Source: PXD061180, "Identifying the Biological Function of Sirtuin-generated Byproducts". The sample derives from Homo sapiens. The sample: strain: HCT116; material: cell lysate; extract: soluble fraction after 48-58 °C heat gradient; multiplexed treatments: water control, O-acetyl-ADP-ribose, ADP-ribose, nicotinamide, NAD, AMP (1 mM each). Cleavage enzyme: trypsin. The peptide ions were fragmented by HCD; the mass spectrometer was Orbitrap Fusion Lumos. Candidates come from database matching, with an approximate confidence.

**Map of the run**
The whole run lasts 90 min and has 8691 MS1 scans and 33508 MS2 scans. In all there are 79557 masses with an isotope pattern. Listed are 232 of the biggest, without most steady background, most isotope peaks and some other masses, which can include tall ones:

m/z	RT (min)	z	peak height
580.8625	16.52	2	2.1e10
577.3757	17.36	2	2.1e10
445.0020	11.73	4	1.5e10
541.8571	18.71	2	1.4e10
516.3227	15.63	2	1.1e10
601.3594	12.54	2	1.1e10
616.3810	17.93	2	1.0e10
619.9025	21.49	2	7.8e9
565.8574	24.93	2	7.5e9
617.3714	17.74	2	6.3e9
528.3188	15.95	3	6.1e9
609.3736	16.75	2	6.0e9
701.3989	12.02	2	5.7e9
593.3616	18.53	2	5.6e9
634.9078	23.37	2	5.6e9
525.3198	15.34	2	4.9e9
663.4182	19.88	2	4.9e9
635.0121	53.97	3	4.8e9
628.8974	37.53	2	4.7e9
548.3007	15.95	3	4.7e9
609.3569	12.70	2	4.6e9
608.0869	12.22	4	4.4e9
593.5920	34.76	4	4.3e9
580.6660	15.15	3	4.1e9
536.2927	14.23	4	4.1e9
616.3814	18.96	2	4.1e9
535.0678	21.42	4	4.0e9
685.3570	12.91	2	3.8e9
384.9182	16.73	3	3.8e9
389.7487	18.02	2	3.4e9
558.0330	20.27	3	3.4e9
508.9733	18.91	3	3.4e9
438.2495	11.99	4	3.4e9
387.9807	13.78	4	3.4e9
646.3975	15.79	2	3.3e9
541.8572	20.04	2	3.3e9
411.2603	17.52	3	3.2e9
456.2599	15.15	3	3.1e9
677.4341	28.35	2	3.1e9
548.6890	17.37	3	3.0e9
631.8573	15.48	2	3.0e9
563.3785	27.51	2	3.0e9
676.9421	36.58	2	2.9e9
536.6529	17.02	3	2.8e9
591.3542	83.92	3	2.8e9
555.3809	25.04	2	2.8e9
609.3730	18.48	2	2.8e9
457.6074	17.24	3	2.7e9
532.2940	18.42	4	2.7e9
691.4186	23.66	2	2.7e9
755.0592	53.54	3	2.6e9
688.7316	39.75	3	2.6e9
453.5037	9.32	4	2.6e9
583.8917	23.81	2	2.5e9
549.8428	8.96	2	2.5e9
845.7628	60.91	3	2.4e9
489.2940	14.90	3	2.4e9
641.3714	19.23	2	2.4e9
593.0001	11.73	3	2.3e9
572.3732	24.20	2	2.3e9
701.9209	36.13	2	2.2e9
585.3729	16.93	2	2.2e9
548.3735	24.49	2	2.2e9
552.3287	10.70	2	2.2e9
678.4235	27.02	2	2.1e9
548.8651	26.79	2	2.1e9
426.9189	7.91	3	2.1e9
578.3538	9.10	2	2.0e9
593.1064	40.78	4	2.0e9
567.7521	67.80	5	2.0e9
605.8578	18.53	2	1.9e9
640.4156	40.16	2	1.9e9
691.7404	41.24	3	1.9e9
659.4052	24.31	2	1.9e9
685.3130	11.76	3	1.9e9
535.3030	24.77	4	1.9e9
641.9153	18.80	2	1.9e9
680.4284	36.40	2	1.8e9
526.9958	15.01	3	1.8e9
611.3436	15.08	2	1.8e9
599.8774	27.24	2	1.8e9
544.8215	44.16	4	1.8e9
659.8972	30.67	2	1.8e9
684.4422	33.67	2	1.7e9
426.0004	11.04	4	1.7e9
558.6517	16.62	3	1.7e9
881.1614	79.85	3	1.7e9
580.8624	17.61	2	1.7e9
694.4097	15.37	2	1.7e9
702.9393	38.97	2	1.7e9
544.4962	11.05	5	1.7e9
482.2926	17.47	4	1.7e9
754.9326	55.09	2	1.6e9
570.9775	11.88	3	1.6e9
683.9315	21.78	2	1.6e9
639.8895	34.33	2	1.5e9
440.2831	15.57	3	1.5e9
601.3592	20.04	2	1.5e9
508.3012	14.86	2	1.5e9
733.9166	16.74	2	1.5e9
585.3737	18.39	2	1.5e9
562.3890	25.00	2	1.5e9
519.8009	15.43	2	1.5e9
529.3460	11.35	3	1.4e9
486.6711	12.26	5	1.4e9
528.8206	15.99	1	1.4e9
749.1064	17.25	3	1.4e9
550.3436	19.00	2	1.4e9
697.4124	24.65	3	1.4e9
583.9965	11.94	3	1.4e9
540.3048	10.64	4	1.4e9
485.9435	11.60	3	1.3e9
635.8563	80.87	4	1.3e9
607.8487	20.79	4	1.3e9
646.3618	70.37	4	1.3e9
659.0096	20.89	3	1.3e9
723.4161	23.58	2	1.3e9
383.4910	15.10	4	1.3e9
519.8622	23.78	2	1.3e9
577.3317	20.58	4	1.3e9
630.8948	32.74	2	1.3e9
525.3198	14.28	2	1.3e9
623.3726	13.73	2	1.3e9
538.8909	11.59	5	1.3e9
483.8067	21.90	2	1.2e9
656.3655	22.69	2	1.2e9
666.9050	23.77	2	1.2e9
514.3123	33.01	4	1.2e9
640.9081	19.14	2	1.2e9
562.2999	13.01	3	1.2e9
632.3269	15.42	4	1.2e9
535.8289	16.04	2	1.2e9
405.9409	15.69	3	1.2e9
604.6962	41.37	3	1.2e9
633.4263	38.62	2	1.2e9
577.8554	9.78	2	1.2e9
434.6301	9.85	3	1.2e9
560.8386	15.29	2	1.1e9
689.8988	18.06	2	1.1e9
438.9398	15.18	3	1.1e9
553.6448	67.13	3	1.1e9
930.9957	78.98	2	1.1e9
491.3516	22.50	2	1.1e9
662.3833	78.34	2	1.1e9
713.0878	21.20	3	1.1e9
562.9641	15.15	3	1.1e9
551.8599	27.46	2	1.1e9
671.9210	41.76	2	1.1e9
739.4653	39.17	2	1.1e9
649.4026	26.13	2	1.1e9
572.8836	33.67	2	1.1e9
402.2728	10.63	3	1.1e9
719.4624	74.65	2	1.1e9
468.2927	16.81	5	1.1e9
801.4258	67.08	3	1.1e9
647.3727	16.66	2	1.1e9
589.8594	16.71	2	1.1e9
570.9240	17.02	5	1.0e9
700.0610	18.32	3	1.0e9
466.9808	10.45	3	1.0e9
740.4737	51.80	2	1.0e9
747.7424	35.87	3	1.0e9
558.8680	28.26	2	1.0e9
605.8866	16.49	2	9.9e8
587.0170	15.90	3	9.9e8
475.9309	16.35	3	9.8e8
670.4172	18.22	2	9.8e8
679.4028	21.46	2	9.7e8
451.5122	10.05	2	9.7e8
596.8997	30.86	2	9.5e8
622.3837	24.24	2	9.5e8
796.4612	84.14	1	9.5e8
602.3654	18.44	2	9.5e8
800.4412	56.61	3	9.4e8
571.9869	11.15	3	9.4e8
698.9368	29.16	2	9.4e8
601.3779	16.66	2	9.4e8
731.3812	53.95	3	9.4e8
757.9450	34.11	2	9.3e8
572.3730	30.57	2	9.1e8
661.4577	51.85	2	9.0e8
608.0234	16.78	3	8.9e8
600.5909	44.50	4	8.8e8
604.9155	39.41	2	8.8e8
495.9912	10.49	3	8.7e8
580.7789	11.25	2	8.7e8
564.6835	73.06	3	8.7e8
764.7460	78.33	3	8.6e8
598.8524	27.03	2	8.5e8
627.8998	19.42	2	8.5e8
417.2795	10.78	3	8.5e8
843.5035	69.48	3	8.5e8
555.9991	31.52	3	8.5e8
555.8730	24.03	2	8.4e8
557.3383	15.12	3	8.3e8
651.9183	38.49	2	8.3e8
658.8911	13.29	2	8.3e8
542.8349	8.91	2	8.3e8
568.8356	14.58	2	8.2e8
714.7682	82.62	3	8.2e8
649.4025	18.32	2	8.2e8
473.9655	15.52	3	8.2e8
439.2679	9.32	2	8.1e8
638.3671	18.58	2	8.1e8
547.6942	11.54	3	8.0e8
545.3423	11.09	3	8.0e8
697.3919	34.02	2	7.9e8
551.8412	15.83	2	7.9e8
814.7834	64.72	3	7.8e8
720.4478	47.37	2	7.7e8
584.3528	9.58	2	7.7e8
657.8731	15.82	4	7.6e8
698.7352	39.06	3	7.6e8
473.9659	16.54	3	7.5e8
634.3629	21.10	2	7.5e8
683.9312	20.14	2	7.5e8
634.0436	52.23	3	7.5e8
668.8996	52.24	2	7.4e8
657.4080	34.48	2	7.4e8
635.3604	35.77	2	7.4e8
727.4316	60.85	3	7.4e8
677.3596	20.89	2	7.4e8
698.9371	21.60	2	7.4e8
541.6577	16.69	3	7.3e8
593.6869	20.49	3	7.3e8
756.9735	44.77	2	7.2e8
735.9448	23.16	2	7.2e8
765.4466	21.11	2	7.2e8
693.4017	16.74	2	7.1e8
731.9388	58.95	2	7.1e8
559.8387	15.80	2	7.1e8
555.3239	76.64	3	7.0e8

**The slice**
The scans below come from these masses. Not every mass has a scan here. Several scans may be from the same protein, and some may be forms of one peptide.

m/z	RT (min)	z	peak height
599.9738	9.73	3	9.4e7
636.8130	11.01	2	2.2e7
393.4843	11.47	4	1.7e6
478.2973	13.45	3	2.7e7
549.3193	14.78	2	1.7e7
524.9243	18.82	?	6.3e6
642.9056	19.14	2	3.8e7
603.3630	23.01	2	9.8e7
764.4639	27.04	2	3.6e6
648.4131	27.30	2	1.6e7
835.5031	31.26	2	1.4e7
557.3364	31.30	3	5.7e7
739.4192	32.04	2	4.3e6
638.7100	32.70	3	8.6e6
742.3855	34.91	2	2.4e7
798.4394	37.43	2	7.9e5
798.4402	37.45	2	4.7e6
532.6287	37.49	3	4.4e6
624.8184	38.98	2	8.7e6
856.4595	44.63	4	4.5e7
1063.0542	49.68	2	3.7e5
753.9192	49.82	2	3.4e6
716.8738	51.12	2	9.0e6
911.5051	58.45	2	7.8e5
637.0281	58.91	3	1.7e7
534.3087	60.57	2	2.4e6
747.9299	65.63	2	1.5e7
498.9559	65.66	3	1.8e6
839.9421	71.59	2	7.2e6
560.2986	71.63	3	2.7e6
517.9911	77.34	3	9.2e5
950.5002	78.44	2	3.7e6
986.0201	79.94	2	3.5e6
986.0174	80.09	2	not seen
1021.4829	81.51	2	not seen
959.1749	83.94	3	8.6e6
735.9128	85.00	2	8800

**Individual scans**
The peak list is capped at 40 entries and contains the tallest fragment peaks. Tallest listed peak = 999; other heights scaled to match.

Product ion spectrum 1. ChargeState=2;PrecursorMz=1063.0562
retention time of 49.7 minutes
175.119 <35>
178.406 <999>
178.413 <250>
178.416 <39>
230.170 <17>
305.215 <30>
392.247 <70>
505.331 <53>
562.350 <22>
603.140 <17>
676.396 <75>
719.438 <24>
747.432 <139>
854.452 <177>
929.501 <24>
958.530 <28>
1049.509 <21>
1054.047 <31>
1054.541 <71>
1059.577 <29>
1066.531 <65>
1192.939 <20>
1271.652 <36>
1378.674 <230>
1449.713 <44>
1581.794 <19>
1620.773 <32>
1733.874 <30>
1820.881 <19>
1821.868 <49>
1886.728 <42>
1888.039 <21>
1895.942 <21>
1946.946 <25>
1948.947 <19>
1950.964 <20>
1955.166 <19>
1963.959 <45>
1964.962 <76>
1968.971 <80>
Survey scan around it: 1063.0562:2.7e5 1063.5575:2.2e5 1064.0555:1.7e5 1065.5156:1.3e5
Proposed sequence: [+304.2071]-SLGNAPNTPDFYQQLR
Estimated confidence: firm, 99%
Alternatives: none in contention
From: cGMP-inhibited 3',5'-cyclic phosphodiesterase 3B (PDE3B, Q13370)
Peak labels: 175.119 = y1; 305.215 = intact tag; 392.247 = b1; 505.331 = b2; 562.350 = b3; 676.396 = b4; 719.438 = a5; 747.432 = b5; 854.452 = y6; 958.530 = b7; 1049.509 = y8-NH3; 1054.047 = precursor-H2O^2; 1054.541 = precursor-NH3^2; 1059.577 = b8; 1066.531 = y8; 1271.652 = b10; 1378.674 = y11; 1449.713 = y12; 1581.794 = b12; 1620.773 = y14; 1733.874 = y15; 1820.881 = b14-NH3

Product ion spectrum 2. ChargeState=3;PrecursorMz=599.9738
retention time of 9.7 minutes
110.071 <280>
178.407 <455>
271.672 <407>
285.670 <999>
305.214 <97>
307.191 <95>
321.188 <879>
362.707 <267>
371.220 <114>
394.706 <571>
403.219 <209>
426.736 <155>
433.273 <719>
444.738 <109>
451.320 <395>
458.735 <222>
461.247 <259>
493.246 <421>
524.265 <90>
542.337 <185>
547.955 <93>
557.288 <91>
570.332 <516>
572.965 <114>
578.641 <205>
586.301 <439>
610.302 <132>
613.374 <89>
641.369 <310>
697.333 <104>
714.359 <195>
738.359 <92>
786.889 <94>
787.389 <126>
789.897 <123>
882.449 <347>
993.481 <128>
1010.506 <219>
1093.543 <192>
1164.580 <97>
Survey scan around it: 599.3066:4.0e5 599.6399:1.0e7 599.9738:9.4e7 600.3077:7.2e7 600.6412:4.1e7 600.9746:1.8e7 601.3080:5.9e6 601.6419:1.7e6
Proposed sequence: no peptide assigned

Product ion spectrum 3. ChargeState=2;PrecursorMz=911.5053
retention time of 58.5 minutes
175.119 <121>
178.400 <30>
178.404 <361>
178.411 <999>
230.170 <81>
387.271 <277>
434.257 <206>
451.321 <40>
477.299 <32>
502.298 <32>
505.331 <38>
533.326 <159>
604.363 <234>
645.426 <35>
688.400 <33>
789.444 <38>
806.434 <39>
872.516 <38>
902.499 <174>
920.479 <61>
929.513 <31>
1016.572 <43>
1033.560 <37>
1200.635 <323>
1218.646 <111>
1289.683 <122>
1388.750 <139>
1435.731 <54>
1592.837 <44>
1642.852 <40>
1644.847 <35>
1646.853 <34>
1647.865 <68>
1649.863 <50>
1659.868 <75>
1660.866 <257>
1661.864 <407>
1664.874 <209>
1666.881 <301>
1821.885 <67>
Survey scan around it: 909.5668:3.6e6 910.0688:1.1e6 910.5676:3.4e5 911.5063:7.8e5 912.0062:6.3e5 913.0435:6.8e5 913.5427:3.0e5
Proposed sequence: [+304.2071]-EVAW[+15.9949]NLTSVDLVR
Estimated confidence: good, 90%
Alternatives: none in contention
From: Peroxisomal acyl-coenzyme A oxidase 1 (ACOX1, Q15067)
Peak labels: 175.119 = y1; 387.271 = y3; 434.257 = b1; 502.298 = y4; 505.331 = a2; 533.326 = b2; 604.363 = b3; 688.400 = y6; 789.444 = y7; 806.434 = b4; 902.499 = precursor-H2O^2; 920.479 = b5; 1016.572 = y9; 1033.560 = b6; 1200.635 = y10-H2O; 1218.646 = y10; 1289.683 = y11; 1388.750 = y12; 1435.731 = b10

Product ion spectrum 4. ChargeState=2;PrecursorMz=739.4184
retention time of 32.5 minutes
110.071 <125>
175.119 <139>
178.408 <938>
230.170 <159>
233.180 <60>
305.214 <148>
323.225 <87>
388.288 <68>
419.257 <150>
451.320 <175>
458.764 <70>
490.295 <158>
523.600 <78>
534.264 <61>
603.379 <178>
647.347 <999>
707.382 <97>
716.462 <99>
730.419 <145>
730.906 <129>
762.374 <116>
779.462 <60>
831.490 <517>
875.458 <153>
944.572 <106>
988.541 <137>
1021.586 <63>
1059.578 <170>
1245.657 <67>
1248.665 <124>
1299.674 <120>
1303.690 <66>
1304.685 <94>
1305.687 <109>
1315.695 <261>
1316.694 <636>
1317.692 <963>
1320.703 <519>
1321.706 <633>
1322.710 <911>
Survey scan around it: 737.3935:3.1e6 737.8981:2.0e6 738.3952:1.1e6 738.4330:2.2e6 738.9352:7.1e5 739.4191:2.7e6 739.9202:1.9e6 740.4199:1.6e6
Proposed sequence: [+304.2071]-NALLDIQSSGR
Estimated confidence: firm, 99%
Alternatives: none in contention
From: Eukaryotic translation initiation factor 3 subunit C-like protein (EIF3CL, B5ME19) (or a close relative)
Peak labels: 175.119 = y1; 305.214 = intact tag; 419.257 = b1; 490.295 = b2; 534.264 = y5; 603.379 = b3; 647.347 = y6; 716.462 = b4; 730.419 = precursor-H2O^2; 730.906 = precursor-NH3^2; 762.374 = y7; 831.490 = b5; 875.458 = y8; 944.572 = b6; 988.541 = y9; 1059.578 = y10

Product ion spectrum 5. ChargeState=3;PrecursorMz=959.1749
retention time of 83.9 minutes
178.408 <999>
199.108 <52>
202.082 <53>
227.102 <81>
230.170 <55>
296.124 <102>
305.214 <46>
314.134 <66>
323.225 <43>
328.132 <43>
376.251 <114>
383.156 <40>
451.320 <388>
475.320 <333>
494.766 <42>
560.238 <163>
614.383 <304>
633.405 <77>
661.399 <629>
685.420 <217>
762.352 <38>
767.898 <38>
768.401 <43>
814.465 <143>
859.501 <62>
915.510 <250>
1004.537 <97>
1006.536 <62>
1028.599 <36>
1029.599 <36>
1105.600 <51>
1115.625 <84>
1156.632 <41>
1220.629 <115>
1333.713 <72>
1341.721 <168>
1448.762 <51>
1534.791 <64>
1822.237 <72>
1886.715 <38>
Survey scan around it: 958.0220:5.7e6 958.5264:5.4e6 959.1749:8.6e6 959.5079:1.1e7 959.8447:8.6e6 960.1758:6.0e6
Proposed sequence: [+304.2071]-AVWPTM[+15.9949]VDINSPESLTEAYK[+304.2071]
Estimated confidence: firm, 99%
Alternatives: none in contention
From: Peroxisomal acyl-coenzyme A oxidase 1 (ACOX1, Q15067)
Peak labels: 199.108 = int. PT; 202.082 = int. NS; 227.102 = int. PE; 296.124 = int. SPE-H2O; 305.214 = intact tag; 314.134 = int. SPE; 376.251 = b1; 451.320 = y1; 475.320 = b2; 560.238 = int. PTM[+15.9949]VD; 614.383 = y2; 633.405 = a3; 661.399 = b3; 685.420 = y3; 814.465 = y4; 859.501 = b5; 915.510 = y5; 1006.536 = b6; 1028.599 = y6; 1029.599 = y6 iso1; 1105.600 = b7; 1115.625 = y7; 1156.632 = b8-CH4SO; 1220.629 = b8; 1333.713 = b9; 1341.721 = y9; 1534.791 = b11

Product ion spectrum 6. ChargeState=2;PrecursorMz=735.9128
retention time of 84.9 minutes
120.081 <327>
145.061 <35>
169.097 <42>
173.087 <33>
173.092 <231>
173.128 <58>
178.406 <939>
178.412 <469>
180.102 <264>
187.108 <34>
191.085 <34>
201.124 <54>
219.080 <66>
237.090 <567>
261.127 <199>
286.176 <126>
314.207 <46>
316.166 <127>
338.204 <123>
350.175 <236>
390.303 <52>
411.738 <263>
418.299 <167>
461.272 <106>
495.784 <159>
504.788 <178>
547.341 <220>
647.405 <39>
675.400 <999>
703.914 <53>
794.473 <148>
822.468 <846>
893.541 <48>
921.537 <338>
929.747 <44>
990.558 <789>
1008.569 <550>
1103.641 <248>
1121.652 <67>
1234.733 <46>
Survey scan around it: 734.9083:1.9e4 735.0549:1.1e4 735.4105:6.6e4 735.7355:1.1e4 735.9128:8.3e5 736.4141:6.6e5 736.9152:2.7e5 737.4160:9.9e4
Proposed sequence: [+304.2071]-LEQFVSILM[+15.9949]A
Estimated confidence: firm, 99%
Alternatives: none in contention
From: Purine nucleoside phosphorylase (PNP, P00491)
Peak labels: 120.081 = imm F; 169.097 = int. VS-H2O; 173.092 = y2-CH4SO; 173.128 = int. SI-CO; 187.108 = int. VS; 201.124 = int. SI; 219.080 = y2-H2O; 237.090 = y2; 261.127 = int. LM[+15.9949]; 286.176 = y3-CH4SO; 314.207 = int. SIL; 350.175 = y3; 390.303 = a1; 418.299 = b1; 547.341 = b2; 647.405 = a3; 675.400 = b3; 703.914 = precursor-CH4SO^2; 794.473 = a4; 822.468 = b4; 893.541 = a5; 921.537 = b5; 990.558 = b6-H2O; 1008.569 = b6; 1103.641 = b7-H2O; 1121.652 = b7; 1234.733 = b8

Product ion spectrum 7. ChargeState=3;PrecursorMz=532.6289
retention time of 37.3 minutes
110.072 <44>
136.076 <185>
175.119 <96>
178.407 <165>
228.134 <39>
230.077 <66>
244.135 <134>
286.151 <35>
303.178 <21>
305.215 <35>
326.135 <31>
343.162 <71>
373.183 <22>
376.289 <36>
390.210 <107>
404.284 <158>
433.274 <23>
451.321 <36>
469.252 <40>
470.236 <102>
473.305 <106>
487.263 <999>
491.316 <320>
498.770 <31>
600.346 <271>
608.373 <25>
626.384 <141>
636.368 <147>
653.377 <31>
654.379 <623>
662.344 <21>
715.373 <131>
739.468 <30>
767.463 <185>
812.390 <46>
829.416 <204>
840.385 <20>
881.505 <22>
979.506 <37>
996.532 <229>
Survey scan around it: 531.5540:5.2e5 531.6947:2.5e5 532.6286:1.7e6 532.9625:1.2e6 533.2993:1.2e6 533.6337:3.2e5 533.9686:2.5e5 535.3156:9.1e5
Proposed sequence: [+304.2071]-VSYLNDLPSQR
Estimated confidence: firm, 99%
Alternatives: none in contention
From: Peroxisomal acyl-coenzyme A oxidase 1 (ACOX1, Q15067)
Peak labels: 136.076 = imm Y; 175.119 = y1; 228.134 = int. LN; 230.077 = int. ND; 244.135 = y4^2; 286.151 = y2-NH3; 303.178 = y2; 305.215 = intact tag; 343.162 = int. LND; 373.183 = y3-NH3; 376.289 = a1; 390.210 = y3; 404.284 = b1; 469.252 = y4-H2O; 470.236 = y4-NH3; 473.305 = b2-H2O; 487.263 = y4; 491.316 = b2; 600.346 = y5; 626.384 = a3; 636.368 = b3-H2O; 654.379 = b3; 715.373 = y6; 739.468 = a4; 767.463 = b4; 812.390 = y7-NH3; 829.416 = y7; 881.505 = b5; 979.506 = b6-NH3; 996.532 = b6

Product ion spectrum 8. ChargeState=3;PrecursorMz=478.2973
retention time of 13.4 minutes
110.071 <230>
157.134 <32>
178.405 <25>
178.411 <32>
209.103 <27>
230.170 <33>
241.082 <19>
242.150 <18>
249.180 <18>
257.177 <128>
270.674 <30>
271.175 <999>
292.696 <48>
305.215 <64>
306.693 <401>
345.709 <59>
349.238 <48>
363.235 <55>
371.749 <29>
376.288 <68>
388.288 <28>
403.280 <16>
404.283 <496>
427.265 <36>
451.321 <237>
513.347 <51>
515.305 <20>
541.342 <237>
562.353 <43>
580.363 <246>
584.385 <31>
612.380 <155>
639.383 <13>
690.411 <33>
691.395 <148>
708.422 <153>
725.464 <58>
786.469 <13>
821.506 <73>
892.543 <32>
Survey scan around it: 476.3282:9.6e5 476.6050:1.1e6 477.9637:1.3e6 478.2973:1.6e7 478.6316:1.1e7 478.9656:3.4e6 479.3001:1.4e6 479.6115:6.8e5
Proposed sequence: [+304.2071]-VHALQEK[+304.2071]
Estimated confidence: firm, 99%
Alternatives: none in contention
From: Vacuolar protein sorting-associated protein 11 homolog (VPS11, Q9H270)
Peak labels: 110.071 = imm H; 209.103 = int. HA; 242.150 = int. LQ; 271.175 = b2^2; 305.215 = intact tag; 306.693 = b3^2; 345.709 = y3-H2O^2; 363.235 = b4^2; 376.288 = a1; 404.283 = b1; 427.265 = b5^2; 451.321 = y1; 513.347 = a2; 515.305 = y6^2; 541.342 = b2; 562.353 = y2-H2O; 580.363 = y2; 584.385 = a3; 612.380 = b3; 690.411 = y3-H2O; 691.395 = y3-NH3; 708.422 = y3; 725.464 = b4; 821.506 = y4; 892.543 = y5

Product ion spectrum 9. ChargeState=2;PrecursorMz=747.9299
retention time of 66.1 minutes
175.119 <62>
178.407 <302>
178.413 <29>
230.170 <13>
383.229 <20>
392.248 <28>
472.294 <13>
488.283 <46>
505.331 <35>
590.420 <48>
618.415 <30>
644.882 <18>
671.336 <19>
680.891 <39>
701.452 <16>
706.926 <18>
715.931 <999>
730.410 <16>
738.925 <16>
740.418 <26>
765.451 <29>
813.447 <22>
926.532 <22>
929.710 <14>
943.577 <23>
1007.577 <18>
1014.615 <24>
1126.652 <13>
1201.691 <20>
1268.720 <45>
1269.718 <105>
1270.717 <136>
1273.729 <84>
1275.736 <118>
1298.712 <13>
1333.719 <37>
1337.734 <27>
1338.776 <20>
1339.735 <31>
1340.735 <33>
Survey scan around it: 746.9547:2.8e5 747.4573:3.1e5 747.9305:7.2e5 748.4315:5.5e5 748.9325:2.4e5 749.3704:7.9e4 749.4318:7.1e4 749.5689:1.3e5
Proposed sequence: [+304.2071]-SIIM[+15.9949]LEALER
Estimated confidence: good, 85%
Alternatives: other [speculative, 15%]
From: Putative small nuclear ribonucleoprotein G-like protein 15 (SNRPGP15, A8MWD9) (or a close relative)
Peak labels: 175.119 = y1; 392.248 = b1; 488.283 = y4; 505.331 = b2; 590.420 = a3; 618.415 = b3; 701.452 = b4-CH4SO; 715.931 = precursor-CH4SO^2; 730.410 = y6; 738.925 = precursor-H2O^2; 765.451 = b4; 813.447 = y7-CH4SO; 926.532 = y8-CH4SO; 943.577 = b6-CH4SO; 1007.577 = b6; 1014.615 = b7-CH4SO

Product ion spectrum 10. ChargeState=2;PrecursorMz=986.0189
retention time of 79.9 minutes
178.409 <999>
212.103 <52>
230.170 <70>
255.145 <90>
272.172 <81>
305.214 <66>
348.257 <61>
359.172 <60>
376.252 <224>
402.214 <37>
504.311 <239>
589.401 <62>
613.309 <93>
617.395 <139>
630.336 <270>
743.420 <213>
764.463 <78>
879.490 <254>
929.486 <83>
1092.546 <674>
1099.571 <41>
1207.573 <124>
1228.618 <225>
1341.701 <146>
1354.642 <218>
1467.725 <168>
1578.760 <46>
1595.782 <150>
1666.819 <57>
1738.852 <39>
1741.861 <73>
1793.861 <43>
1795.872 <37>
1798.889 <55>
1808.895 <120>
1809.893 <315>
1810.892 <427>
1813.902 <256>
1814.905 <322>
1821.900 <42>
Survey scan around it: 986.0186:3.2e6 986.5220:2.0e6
Proposed sequence: [+304.2071]-AQIFDYGEIPNFPR
Estimated confidence: firm, 99%
Alternatives: none in contention
From: Purine nucleoside phosphorylase (PNP, P00491)
Peak labels: 212.103 = int. PN; 255.145 = y2-NH3; 272.172 = y2; 305.214 = intact tag; 348.257 = a1; 359.172 = int. PNF; 376.252 = b1; 402.214 = y3-NH3; 504.311 = b2; 589.401 = a3; 613.309 = y5-NH3; 617.395 = b3; 630.336 = y5; 743.420 = y6; 764.463 = b4; 879.490 = b5; 929.486 = y8; 1092.546 = y9; 1099.571 = b7; 1207.573 = y10; 1228.618 = b8; 1341.701 = b9; 1354.642 = y11; 1467.725 = y12; 1578.760 = y13-NH3; 1595.782 = y13

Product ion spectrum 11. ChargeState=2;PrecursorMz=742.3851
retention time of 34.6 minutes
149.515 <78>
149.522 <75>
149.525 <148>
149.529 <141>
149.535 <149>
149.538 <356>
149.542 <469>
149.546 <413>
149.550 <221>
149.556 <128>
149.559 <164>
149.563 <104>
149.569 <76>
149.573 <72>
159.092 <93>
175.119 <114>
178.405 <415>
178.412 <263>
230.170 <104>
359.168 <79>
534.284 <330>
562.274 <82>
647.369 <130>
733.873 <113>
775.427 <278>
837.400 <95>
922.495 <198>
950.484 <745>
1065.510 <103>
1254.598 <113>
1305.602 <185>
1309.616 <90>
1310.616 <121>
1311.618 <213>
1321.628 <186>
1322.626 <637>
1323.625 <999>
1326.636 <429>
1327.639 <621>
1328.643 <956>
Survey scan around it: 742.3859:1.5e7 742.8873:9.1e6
Proposed sequence: [+304.2071]-NDIQFWNSR
Estimated confidence: firm, 99%
Alternatives: none in contention
From: Putative lipid scramblase CLPTM1 (CLPTM1, O96005)
Peak labels: 159.092 = imm W; 175.119 = y1; 359.168 = y3-NH3; 534.284 = b2; 562.274 = y4; 647.369 = b3; 733.873 = precursor-NH3^2; 775.427 = b4; 837.400 = y6; 922.495 = b5; 950.484 = y7; 1065.510 = y8

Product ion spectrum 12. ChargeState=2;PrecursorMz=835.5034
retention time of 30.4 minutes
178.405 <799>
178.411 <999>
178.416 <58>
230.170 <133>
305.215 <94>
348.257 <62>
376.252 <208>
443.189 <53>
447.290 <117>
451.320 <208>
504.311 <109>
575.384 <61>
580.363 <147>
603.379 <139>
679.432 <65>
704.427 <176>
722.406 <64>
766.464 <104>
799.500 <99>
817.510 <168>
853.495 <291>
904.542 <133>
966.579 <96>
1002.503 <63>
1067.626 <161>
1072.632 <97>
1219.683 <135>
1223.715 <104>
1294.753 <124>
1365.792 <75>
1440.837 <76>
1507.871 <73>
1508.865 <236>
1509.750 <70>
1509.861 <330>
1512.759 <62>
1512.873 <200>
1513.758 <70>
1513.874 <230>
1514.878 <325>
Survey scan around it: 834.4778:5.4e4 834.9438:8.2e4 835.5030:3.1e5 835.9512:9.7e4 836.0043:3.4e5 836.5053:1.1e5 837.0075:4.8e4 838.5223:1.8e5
Proposed sequence: [+304.2071]-AAGVTISSVEK[+304.2071]
Estimated confidence: firm, 99%
Alternatives: none in contention
From: Pyrroline-5-carboxylate reductase 2 (PYCR2, Q96C36)
Peak labels: 305.215 = intact tag; 348.257 = a1; 376.252 = b1; 447.290 = b2; 451.320 = y1; 504.311 = b3; 575.384 = a4; 580.363 = y2; 603.379 = b4; 679.432 = y3; 704.427 = b5; 766.464 = y4; 799.500 = b6-H2O; 817.510 = b6; 853.495 = y5; 904.542 = b7; 966.579 = y6; 1067.626 = y7; 1072.632 = b9-H2O; 1219.683 = b10; 1223.715 = y9; 1294.753 = y10

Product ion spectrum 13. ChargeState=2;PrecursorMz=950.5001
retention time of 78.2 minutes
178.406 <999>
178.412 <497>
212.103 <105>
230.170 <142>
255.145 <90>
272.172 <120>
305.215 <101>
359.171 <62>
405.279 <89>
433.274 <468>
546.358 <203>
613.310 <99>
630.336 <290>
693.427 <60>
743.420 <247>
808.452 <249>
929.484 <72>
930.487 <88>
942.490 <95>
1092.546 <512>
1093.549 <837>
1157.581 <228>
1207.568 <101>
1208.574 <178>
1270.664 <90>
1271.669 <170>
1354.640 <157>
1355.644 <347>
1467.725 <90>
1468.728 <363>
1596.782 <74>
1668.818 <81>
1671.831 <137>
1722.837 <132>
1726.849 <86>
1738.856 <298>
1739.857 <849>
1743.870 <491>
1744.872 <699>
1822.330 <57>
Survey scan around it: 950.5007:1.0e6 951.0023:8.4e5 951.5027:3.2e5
Relative to scan 10, this peptide measures about 71.04 Da lighter. The peaks in common include that scan's y2, y5, y6, y8, y9, y10, y11 and y12. Moved by the same mass: scan 10's b2 to 433.274 (b1 here), b3 to 546.358 (b2 here), b4 to 693.427 (b3 here), b5 to 808.452 (b4 here), b8 to 1157.581 (b7 here).
Proposed sequence: [+304.2071]-QIFDYGEIPNFPR
Estimated confidence: firm, 99%
Alternatives: none in contention
From: Purine nucleoside phosphorylase (PNP, P00491)
Peak labels: 255.145 = y2-NH3; 272.172 = y2; 305.215 = intact tag; 359.171 = int. PNF; 405.279 = a1; 433.274 = b1; 546.358 = b2; 613.310 = y5-NH3; 630.336 = y5; 693.427 = b3; 743.420 = y6; 808.452 = b4; 929.484 = y8; 1092.546 = y9; 1157.581 = b7; 1207.568 = y10; 1270.664 = b8; 1354.640 = y11; 1467.725 = y12

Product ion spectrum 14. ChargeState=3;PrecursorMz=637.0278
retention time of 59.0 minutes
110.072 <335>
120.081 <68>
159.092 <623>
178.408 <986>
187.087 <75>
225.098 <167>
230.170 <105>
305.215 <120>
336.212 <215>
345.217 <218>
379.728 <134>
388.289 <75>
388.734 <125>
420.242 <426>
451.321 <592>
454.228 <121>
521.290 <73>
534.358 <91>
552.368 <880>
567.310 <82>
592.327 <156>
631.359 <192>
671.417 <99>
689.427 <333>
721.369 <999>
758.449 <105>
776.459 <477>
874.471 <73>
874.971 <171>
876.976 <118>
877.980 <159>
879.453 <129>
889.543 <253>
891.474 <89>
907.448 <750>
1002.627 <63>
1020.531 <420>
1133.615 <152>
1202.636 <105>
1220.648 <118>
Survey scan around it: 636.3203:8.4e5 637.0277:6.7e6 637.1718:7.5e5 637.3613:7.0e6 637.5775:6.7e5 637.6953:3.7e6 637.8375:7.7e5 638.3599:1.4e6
Proposed sequence: [+304.2071]-N[+0.9840]TAEWLLSHTK[+304.2071]
Estimated confidence: firm, 99%
Alternatives: none in contention
From: Purine nucleoside phosphorylase (PNP, P00491)
Peak labels: 110.072 = imm H; 159.092 = imm W; 225.098 = int. SH; 305.215 = intact tag; 336.212 = y3-H2O^2; 345.217 = y3^2; 379.728 = y4-H2O^2; 388.734 = y4^2; 420.242 = b1; 451.321 = y1; 521.290 = b2; 534.358 = y2-H2O; 552.368 = y2; 592.327 = b3; 631.359 = precursor-NH3^3; 671.417 = y3-H2O; 689.427 = y3; 721.369 = b4; 758.449 = y4-H2O; 776.459 = y4; 879.453 = a5; 889.543 = y5; 907.448 = b5; 1002.627 = y6; 1020.531 = b6; 1133.615 = b7; 1202.636 = b8-H2O; 1220.648 = b8

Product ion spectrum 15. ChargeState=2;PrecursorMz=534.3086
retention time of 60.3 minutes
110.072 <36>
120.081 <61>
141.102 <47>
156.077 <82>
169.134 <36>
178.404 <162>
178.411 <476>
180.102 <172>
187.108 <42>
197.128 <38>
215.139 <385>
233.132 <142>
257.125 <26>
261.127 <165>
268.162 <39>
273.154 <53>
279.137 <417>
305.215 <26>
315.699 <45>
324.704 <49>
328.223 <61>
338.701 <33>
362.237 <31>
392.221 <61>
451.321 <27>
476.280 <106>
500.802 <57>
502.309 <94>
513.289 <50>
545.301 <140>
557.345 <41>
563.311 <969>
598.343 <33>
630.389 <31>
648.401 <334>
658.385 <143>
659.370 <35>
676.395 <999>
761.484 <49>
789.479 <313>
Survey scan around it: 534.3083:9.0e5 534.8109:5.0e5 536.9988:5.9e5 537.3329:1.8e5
Proposed sequence: [+304.2071]-GNSIIM[+15.9949]L
Estimated confidence: firm, 99%
Alternatives: none in contention
From: Putative small nuclear ribonucleoprotein G-like protein 15 (SNRPGP15, A8MWD9) (or a close relative)
Peak labels: 215.139 = y2-CH4SO; 261.127 = y2-H2O; 279.137 = y2; 305.215 = intact tag; 328.223 = y3-CH4SO; 362.237 = b1; 392.221 = y3; 476.280 = b2; 502.309 = precursor-CH4SO^2; 545.301 = b3-H2O; 563.311 = b3; 648.401 = a4; 658.385 = b4-H2O; 659.370 = b4-NH3; 676.395 = b4; 761.484 = a5; 789.479 = b5

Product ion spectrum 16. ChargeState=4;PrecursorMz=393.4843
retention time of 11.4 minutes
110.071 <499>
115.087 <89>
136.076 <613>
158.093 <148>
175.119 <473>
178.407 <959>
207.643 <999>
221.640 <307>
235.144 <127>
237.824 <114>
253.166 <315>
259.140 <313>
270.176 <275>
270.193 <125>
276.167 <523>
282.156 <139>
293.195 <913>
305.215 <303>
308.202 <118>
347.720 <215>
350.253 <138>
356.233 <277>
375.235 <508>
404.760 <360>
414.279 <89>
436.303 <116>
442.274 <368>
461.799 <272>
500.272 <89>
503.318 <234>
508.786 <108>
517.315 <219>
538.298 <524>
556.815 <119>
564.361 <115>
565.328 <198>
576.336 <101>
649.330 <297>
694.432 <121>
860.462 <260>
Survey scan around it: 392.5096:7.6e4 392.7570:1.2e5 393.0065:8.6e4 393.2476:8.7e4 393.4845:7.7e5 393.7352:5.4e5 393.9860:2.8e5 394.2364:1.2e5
Proposed sequence: [+304.2071]-HLRPPQYVTR
Estimated confidence: firm, 99%
Alternatives: none in contention
From: Protein FAM83H (FAM83H, Q6ZRV2)
Peak labels: 110.071 = imm H; 136.076 = imm Y; 158.093 = y1-NH3; 175.119 = y1; 221.640 = b1^2; 237.824 = b3^3; 259.140 = y2-NH3; 270.176 = b4^3; 270.193 = int. LR; 276.167 = y2; 305.215 = intact tag; 347.720 = b3-NH3^2; 356.233 = b3^2; 375.235 = y3; 404.760 = b4^2; 414.279 = a1; 442.274 = b1; 500.272 = y8-NH3^2; 508.786 = y8^2; 517.315 = b6^2; 538.298 = y4; 556.815 = y9-NH3^2; 565.328 = y9^2; 649.330 = y5-NH3; 694.432 = b3-NH3; 860.462 = y7

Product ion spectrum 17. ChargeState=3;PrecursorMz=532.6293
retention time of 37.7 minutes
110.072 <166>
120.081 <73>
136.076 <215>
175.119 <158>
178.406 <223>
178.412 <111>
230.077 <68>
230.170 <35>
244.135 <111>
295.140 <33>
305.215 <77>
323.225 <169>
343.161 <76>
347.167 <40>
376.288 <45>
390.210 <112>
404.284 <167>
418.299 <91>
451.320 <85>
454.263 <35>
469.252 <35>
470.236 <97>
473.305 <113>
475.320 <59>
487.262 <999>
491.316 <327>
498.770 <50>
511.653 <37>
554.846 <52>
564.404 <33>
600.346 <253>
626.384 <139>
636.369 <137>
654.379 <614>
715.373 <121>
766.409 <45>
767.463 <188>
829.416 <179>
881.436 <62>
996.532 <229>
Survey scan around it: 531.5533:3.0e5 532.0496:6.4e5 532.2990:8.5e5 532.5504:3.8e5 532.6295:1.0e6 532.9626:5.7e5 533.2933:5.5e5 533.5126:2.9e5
Same precursor as scan 7 and at about the same time. Shared peaks include scan 7's b6, y1, y3, y4, y4^2, y5, y6 and y7.
Proposed sequence: [+304.2071]-VSYLNDLPSQR
Estimated confidence: firm, 99%
Alternatives: none in contention
From: Peroxisomal acyl-coenzyme A oxidase 1 (ACOX1, Q15067)
Peak labels: 136.076 = imm Y; 175.119 = y1; 230.077 = int. ND; 244.135 = y4^2; 305.215 = intact tag; 343.161 = int. LND; 376.288 = a1; 390.210 = y3; 404.284 = b1; 469.252 = y4-H2O; 470.236 = y4-NH3; 473.305 = b2-H2O; 487.262 = y4; 491.316 = b2; 600.346 = y5; 626.384 = a3; 636.369 = b3-H2O; 654.379 = b3; 715.373 = y6; 767.463 = b4; 829.416 = y7; 996.532 = b6

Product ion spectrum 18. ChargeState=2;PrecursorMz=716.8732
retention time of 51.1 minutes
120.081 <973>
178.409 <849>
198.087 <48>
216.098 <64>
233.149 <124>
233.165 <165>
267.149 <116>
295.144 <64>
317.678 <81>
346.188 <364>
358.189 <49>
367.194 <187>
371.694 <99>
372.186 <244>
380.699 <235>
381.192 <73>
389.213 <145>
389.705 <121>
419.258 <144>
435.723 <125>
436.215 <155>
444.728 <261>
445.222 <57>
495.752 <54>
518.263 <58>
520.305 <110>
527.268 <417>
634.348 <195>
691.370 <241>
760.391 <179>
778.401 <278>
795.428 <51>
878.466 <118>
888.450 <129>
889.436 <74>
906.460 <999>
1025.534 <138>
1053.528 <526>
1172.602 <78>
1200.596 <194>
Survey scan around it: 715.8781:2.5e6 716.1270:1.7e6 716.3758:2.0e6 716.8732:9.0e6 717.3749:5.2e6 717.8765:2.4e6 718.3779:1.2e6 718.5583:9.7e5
Proposed sequence: [+304.2071]-NTNGSQFFLT
Estimated confidence: firm, 98%
Alternatives: none in contention
From: Peptidyl-prolyl cis-trans isomerase E (PPIE, Q9UNP9) (or a close relative)
Peak labels: 120.081 = imm F; 198.087 = int. TN-H2O; 216.098 = int. TN; 233.149 = y2; 267.149 = int. FF-CO; 295.144 = int. FF; 419.258 = b1; 520.305 = b2; 634.348 = b3; 691.370 = b4; 760.391 = b5-H2O; 778.401 = b5; 878.466 = a6; 888.450 = b6-H2O; 889.436 = b6-NH3; 906.460 = b6; 1025.534 = a7; 1053.528 = b7; 1172.602 = a8; 1200.596 = b8

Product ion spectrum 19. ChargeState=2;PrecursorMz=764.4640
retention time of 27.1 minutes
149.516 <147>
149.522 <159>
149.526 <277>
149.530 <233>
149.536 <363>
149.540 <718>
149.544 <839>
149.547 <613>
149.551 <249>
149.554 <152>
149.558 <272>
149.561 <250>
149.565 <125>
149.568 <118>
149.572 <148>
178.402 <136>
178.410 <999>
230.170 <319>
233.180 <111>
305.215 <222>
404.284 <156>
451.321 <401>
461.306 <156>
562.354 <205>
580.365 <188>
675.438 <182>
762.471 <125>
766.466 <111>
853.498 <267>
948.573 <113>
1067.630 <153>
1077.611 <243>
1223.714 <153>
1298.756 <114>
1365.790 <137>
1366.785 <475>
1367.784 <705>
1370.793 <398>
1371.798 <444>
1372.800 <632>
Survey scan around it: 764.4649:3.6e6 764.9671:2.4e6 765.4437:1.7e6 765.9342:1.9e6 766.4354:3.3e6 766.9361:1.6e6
Against scan 12, this peptide measures about 142.08 Da lighter. Shared peaks include that scan's y1, y2, y4, y5 and y7. Shifted by that mass: that scan's b4 to 461.306 (b2 here), b5 to 562.354 (b3 here), b6 to 675.438 (b4 here), b7 to 762.471 (b5 here), b10 to 1077.611 (b8 here).
Proposed sequence: [+304.2071]-GVTISSVEK[+304.2071]
Estimated confidence: firm, 99%
Alternatives: none in contention
From: Pyrroline-5-carboxylate reductase 2 (PYCR2, Q96C36)
Peak labels: 305.215 = intact tag; 451.321 = y1; 461.306 = b2; 562.354 = b3; 580.365 = y2; 675.438 = b4; 762.471 = b5; 766.466 = y4; 853.498 = y5; 948.573 = b7; 1067.630 = y7; 1077.611 = b8

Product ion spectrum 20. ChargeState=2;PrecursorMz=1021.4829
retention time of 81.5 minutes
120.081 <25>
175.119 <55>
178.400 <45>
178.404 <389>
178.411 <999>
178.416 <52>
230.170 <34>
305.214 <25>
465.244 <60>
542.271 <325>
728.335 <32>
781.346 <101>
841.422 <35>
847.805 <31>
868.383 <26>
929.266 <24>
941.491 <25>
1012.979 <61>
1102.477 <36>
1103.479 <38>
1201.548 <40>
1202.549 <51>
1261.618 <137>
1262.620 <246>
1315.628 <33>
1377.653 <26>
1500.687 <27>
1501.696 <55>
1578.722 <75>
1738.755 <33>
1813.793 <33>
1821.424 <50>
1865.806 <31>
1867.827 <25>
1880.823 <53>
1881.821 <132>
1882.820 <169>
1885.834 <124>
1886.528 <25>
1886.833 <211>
Proposed sequence: [+304.2071]-C[+57.0215]SNDSFSVIADYFGR
Estimated confidence: firm, 99%
Alternatives: none in contention
From: Vacuolar protein sorting-associated protein 11 homolog (VPS11, Q9H270)
Peak labels: 120.081 = imm F; 175.119 = y1; 305.214 = intact tag; 465.244 = b1; 542.271 = y4; 728.335 = y6; 781.346 = b4; 841.422 = y7; 868.383 = b5; 1102.477 = b7; 1103.479 = b7 iso1; 1201.548 = b8; 1202.549 = b8 iso1; 1261.618 = y11; 1500.687 = b11

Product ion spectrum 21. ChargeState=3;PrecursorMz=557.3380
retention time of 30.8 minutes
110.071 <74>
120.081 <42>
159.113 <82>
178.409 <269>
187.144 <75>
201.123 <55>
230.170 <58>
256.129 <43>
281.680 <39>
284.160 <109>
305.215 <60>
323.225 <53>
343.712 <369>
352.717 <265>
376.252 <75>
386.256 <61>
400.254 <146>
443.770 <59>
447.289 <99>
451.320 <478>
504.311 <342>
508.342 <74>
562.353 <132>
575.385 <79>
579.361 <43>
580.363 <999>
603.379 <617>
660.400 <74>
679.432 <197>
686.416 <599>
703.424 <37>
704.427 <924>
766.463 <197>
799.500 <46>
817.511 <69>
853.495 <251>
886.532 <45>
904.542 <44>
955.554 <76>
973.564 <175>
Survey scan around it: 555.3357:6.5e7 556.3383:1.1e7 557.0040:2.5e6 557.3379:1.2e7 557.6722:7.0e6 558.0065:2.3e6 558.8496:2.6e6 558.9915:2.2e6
Same neutral mass as scan 12, in a different charge state and at about the same time. Recurring here: scan 12's b5, b6, b7, y1, y2, y3, y4 and y5.
Proposed sequence: [+304.2071]-AAGVTISSVEK[+304.2071]
Estimated confidence: firm, 99%
Alternatives: none in contention
From: Pyrroline-5-carboxylate reductase 2 (PYCR2, Q96C36)
Peak labels: 201.123 = int. VT; 281.680 = y2-H2O^2; 305.215 = intact tag; 376.252 = b1; 447.289 = b2; 451.320 = y1; 504.311 = b3; 562.353 = y2-H2O; 575.385 = a4; 580.363 = y2; 603.379 = b4; 679.432 = y3; 686.416 = b5-H2O; 704.427 = b5; 766.463 = y4; 799.500 = b6-H2O; 817.511 = b6; 853.495 = y5; 886.532 = b7-H2O; 904.542 = b7; 973.564 = b8-H2O

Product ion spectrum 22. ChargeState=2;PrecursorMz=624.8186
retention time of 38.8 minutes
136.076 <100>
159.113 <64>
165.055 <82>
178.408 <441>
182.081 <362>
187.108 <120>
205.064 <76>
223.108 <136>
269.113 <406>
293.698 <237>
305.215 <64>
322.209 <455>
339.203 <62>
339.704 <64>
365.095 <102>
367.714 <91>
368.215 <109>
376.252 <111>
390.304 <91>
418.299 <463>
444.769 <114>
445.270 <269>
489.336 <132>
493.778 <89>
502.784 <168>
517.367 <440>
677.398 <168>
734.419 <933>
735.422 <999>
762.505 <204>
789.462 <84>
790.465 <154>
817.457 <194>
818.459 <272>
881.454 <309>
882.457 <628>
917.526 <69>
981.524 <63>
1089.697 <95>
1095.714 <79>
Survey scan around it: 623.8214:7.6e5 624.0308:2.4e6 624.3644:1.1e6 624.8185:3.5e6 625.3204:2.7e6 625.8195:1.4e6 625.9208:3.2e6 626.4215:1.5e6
Proposed sequence: [+304.2071]-LVC[+57.0215]GM[+15.9949]VSY
Estimated confidence: firm, 99%
Alternatives: none in contention
From: Peroxisomal acyl-coenzyme A oxidase 1 (ACOX1, Q15067)
Peak labels: 136.076 = imm Y; 182.081 = y1; 269.113 = y2; 305.215 = intact tag; 365.095 = int. C[+57.0215]GM[+15.9949]; 390.304 = a1; 418.299 = b1; 517.367 = b2; 677.398 = b3; 734.419 = b4; 817.457 = b5-CH4SO; 881.454 = b5

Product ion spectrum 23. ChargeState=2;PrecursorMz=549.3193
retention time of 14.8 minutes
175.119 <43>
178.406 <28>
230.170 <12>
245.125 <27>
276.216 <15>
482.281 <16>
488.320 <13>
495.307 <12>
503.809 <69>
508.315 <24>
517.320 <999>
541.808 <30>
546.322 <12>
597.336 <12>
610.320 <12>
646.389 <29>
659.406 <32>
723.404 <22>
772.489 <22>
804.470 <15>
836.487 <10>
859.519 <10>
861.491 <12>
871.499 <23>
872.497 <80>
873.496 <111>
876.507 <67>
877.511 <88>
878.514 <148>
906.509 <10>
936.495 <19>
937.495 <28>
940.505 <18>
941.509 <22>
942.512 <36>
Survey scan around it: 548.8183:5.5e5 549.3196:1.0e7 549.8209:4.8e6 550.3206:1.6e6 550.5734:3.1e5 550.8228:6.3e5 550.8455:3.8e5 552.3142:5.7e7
Proposed sequence: [+304.2071]-M[+15.9949]GTLLSR
Estimated confidence: good, 90%
Alternatives: none in contention
From: Tyrosine--tRNA ligase, mitochondrial (YARS2, Q9Y2Z4)
Peak labels: 175.119 = y1; 245.125 = y2-NH3; 488.320 = y4; 517.320 = precursor-CH4SO^2; 546.322 = b3-CH4SO; 610.320 = b3; 646.389 = y6; 659.406 = b4-CH4SO; 723.404 = b4; 772.489 = b5-CH4SO; 836.487 = b5; 859.519 = b6-CH4SO

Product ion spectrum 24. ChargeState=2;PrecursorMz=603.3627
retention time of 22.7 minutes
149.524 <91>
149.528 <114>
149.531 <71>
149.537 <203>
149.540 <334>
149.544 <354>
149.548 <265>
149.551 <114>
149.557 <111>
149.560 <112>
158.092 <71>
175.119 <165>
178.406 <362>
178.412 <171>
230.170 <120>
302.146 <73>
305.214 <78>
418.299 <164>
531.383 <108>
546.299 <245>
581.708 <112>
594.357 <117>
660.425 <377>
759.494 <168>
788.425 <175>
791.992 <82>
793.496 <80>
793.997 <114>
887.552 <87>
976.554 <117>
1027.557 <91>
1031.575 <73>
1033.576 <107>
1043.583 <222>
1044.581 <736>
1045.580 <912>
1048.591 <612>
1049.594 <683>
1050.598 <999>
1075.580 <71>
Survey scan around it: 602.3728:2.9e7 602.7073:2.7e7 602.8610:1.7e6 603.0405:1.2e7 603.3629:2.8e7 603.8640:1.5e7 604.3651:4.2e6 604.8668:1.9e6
Proposed sequence: [+304.2071]-LLEVQGSR
Estimated confidence: firm, 99%
Alternatives: none in contention
From: Serine/threonine-protein phosphatase PP1-alpha catalytic subunit (PPP1CA, P62136)
Peak labels: 158.092 = y1-NH3; 175.119 = y1; 302.146 = y3-NH3; 305.214 = intact tag; 418.299 = b1; 531.383 = b2; 546.299 = y5; 594.357 = precursor-H2O^2; 660.425 = b3; 759.494 = b4; 788.425 = y7; 887.552 = b5

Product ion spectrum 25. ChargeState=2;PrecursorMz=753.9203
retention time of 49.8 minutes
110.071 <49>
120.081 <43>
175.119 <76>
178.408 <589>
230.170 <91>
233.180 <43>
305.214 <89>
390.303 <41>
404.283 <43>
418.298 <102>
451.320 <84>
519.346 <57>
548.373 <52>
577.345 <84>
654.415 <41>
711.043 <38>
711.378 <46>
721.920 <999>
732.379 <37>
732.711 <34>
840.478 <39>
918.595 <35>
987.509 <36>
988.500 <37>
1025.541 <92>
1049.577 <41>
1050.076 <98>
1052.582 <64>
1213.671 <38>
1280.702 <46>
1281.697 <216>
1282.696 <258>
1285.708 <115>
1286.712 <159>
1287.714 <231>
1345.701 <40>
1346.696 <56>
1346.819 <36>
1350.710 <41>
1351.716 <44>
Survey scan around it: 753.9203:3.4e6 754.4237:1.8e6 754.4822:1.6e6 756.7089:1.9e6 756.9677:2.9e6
Proposed sequence: [+304.2071]-LTYGTM[+15.9949]VFVR
Estimated confidence: good, 90%
Alternatives: none in contention
From: Peroxisomal acyl-coenzyme A oxidase 1 (ACOX1, Q15067)
Peak labels: 120.081 = imm F; 175.119 = y1; 305.214 = intact tag; 390.303 = a1; 418.298 = b1; 519.346 = b2; 654.415 = a3; 721.920 = precursor-CH4SO^2; 840.478 = b5; 987.509 = b6; 988.500 = y8; 1025.541 = y9-CH4SO

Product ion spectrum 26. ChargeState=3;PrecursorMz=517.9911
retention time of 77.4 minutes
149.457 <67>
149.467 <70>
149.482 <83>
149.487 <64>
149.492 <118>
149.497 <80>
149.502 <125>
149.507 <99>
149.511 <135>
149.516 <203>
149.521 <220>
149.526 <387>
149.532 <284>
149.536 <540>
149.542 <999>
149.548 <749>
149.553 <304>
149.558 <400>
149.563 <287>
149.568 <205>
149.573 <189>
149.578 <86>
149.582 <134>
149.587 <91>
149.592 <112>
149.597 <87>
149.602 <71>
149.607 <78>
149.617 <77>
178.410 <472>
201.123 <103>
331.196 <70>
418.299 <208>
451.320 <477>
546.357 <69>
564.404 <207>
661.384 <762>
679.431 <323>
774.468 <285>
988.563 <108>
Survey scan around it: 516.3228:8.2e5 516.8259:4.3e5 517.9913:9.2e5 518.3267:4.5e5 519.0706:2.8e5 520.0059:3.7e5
Proposed sequence: [+304.2071]-IQDLVDLK[+304.2071]
Estimated confidence: firm, 99%
Alternatives: none in contention
From: WD repeat-containing protein 19 (WDR19, Q8NEZ3)
Peak labels: 418.299 = b1; 451.320 = y1; 546.357 = b2; 564.404 = y2; 661.384 = b3; 679.431 = y3; 774.468 = b4; 988.563 = b6

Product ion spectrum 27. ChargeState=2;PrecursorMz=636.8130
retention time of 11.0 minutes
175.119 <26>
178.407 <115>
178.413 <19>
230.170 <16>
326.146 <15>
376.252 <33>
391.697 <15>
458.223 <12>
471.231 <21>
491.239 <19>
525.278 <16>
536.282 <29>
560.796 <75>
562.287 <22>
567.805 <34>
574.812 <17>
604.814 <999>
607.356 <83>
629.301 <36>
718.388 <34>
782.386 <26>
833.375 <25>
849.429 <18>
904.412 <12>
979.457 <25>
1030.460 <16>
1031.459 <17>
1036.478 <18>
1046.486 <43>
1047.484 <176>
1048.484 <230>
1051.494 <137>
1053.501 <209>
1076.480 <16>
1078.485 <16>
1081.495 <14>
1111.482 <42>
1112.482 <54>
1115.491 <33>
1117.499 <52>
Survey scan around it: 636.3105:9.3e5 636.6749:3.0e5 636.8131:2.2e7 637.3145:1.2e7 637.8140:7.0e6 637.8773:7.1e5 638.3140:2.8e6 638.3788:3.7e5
Proposed sequence: [+304.2071]-AC[+57.0215]VM[+15.9949]MQGR
Estimated confidence: good, 90%
Alternatives: none in contention
From: Purine nucleoside phosphorylase (PNP, P00491)
Peak labels: 175.119 = y1; 376.252 = b1; 491.239 = y4; 536.282 = b2; 604.814 = precursor-CH4SO^2; 607.356 = a3; 718.388 = b4-CH4SO; 782.386 = b4; 833.375 = y7-CH4SO; 849.429 = b5-CH4SO

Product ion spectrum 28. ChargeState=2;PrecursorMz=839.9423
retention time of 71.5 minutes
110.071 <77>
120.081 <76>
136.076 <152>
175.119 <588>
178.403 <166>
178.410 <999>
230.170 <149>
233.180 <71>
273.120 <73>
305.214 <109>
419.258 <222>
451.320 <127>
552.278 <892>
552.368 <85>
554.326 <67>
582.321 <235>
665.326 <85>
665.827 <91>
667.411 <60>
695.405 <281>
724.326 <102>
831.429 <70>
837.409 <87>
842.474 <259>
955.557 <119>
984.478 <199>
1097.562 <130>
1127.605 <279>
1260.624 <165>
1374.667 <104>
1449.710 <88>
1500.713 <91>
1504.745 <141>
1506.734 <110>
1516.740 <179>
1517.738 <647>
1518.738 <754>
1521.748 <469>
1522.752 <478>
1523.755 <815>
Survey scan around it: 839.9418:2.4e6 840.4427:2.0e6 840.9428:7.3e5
Proposed sequence: [+304.2071]-NYLFLGDYVDR
Estimated confidence: firm, 99%
Alternatives: none in contention
From: Serine/threonine-protein phosphatase PP1-alpha catalytic subunit (PPP1CA, P62136) (or a close relative)
Peak labels: 120.081 = imm F; 136.076 = imm Y; 175.119 = y1; 273.120 = y2-NH3; 305.214 = intact tag; 419.258 = b1; 552.278 = y4; 554.326 = a2; 582.321 = b2; 667.411 = a3; 695.405 = b3; 724.326 = y6; 831.429 = precursor-NH3^2; 837.409 = y7; 842.474 = b4; 955.557 = b5; 984.478 = y8; 1097.562 = y9; 1127.605 = b7; 1260.624 = y10

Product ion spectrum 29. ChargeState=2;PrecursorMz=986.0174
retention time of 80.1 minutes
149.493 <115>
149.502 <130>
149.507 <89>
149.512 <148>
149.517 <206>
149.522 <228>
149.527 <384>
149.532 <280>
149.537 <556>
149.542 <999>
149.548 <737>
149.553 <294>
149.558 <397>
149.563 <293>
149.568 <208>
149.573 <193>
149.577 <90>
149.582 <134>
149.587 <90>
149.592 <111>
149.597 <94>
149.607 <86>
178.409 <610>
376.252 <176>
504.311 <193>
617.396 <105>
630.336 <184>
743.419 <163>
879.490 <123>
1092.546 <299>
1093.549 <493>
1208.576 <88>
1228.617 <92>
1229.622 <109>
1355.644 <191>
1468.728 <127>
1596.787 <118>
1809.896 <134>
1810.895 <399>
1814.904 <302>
The same precursor as scan 10 and at about the same time. The peaks in common include scan 10's b1, b2, b3, b5, b8, y5, y6 and y9.
Proposed sequence: [+304.2071]-AQIFDYGEIPNFPR
Estimated confidence: good, 85%
Alternatives: other [speculative, 15%]
From: Purine nucleoside phosphorylase (PNP, P00491)
Peak labels: 376.252 = b1; 504.311 = b2; 617.396 = b3; 630.336 = y5; 743.419 = y6; 879.490 = b5; 1092.546 = y9; 1228.617 = b8; 1229.622 = b8 iso1

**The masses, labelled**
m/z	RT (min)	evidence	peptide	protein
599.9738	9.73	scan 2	no label	-
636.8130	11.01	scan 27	[+304.2071]-AC[+57.0215]VM[+15.9949]MQGR	PNP
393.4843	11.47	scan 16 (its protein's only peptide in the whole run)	[+304.2071]-HLRPPQYVTR	FAM83H (rests on one peptide)
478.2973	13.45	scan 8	[+304.2071]-VHALQEK[+304.2071]	VPS11
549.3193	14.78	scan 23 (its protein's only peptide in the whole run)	[+304.2071]-M[+15.9949]GTLLSR	YARS2 (rests on one peptide)
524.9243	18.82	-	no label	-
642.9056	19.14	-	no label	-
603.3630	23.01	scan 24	[+304.2071]-LLEVQGSR	PPP1CA
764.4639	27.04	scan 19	[+304.2071]-GVTISSVEK[+304.2071]	PYCR2
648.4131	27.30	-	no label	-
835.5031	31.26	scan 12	[+304.2071]-AAGVTISSVEK[+304.2071]	PYCR2
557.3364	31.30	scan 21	[+304.2071]-AAGVTISSVEK[+304.2071]	PYCR2
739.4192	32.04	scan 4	[+304.2071]-NALLDIQSSGR	EIF3CL (or a close relative)
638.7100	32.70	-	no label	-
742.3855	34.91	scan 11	[+304.2071]-NDIQFWNSR	CLPTM1
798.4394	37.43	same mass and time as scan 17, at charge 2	[+304.2071]-VSYLNDLPSQR	ACOX1
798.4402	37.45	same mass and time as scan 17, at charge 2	[+304.2071]-VSYLNDLPSQR	ACOX1
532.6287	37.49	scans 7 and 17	[+304.2071]-VSYLNDLPSQR	ACOX1
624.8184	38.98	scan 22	[+304.2071]-LVC[+57.0215]GM[+15.9949]VSY	ACOX1
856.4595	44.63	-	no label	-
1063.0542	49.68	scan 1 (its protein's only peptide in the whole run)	[+304.2071]-SLGNAPNTPDFYQQLR	PDE3B (rests on one peptide)
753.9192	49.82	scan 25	[+304.2071]-LTYGTM[+15.9949]VFVR	ACOX1
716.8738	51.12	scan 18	[+304.2071]-NTNGSQFFLT	PPIE (or a close relative)
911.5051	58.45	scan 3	[+304.2071]-EVAW[+15.9949]NLTSVDLVR	ACOX1
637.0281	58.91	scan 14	[+304.2071]-N[+0.9840]TAEWLLSHTK[+304.2071]	PNP
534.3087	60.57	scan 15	[+304.2071]-GNSIIM[+15.9949]L	SNRPGP15 (or a close relative)
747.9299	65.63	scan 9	[+304.2071]-SIIM[+15.9949]LEALER	SNRPGP15 (or a close relative)
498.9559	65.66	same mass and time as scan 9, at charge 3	[+304.2071]-SIIM[+15.9949]LEALER	SNRPGP15 (or a close relative)
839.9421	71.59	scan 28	[+304.2071]-NYLFLGDYVDR	PPP1CA (or a close relative)
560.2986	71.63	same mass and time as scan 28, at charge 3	[+304.2071]-NYLFLGDYVDR	PPP1CA (or a close relative)
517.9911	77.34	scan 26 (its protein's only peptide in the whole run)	[+304.2071]-IQDLVDLK[+304.2071]	WDR19 (rests on one peptide)
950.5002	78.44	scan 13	[+304.2071]-QIFDYGEIPNFPR	PNP
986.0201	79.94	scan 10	[+304.2071]-AQIFDYGEIPNFPR	PNP
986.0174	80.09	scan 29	[+304.2071]-AQIFDYGEIPNFPR	PNP
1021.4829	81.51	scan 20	[+304.2071]-C[+57.0215]SNDSFSVIADYFGR	VPS11
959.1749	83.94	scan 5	[+304.2071]-AVWPTM[+15.9949]VDINSPESLTEAYK[+304.2071]	ACOX1
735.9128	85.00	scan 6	[+304.2071]-LEQFVSILM[+15.9949]A	PNP

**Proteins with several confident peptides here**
- Scans 3, 5, 7, 17, 22 and 25: 5 peptides of Peroxisomal acyl-coenzyme A oxidase 1 (ACOX1, Q15067). These scans cover residues 273-282, 447-462, 469-488 and 513-525 of its 660 residues.
- Scans 6, 10, 13, 14, 27 and 29: 5 peptides of Purine nucleoside phosphorylase (PNP, P00491). These scans cover residues 12-22, 45-58, 77-84 and 271-280 of its 289 residues.
- Scans 8 and 20: 2 peptides of Vacuolar protein sorting-associated protein 11 homolog (VPS11, Q9H270). These scans cover residues 349-355 and 890-904 of its 941 residues.
- Scans 9 and 15: 2 peptides of Putative small nuclear ribonucleoprotein G-like protein 15 (SNRPGP15, A8MWD9). These scans cover residues 64-75 of its 76 residues. Each could also come from a close relative.
- Scans 12, 19 and 21: 2 peptides of Pyrroline-5-carboxylate reductase 2 (PYCR2, Q96C36). These scans cover residues 96-106 of its 320 residues.
- Scans 24 and 28: 2 peptides of Serine/threonine-protein phosphatase PP1-alpha catalytic subunit (PPP1CA, P62136). These scans cover residues 16-23 and 86-96 of its 330 residues. 1 of the peptides could also come from a close relative.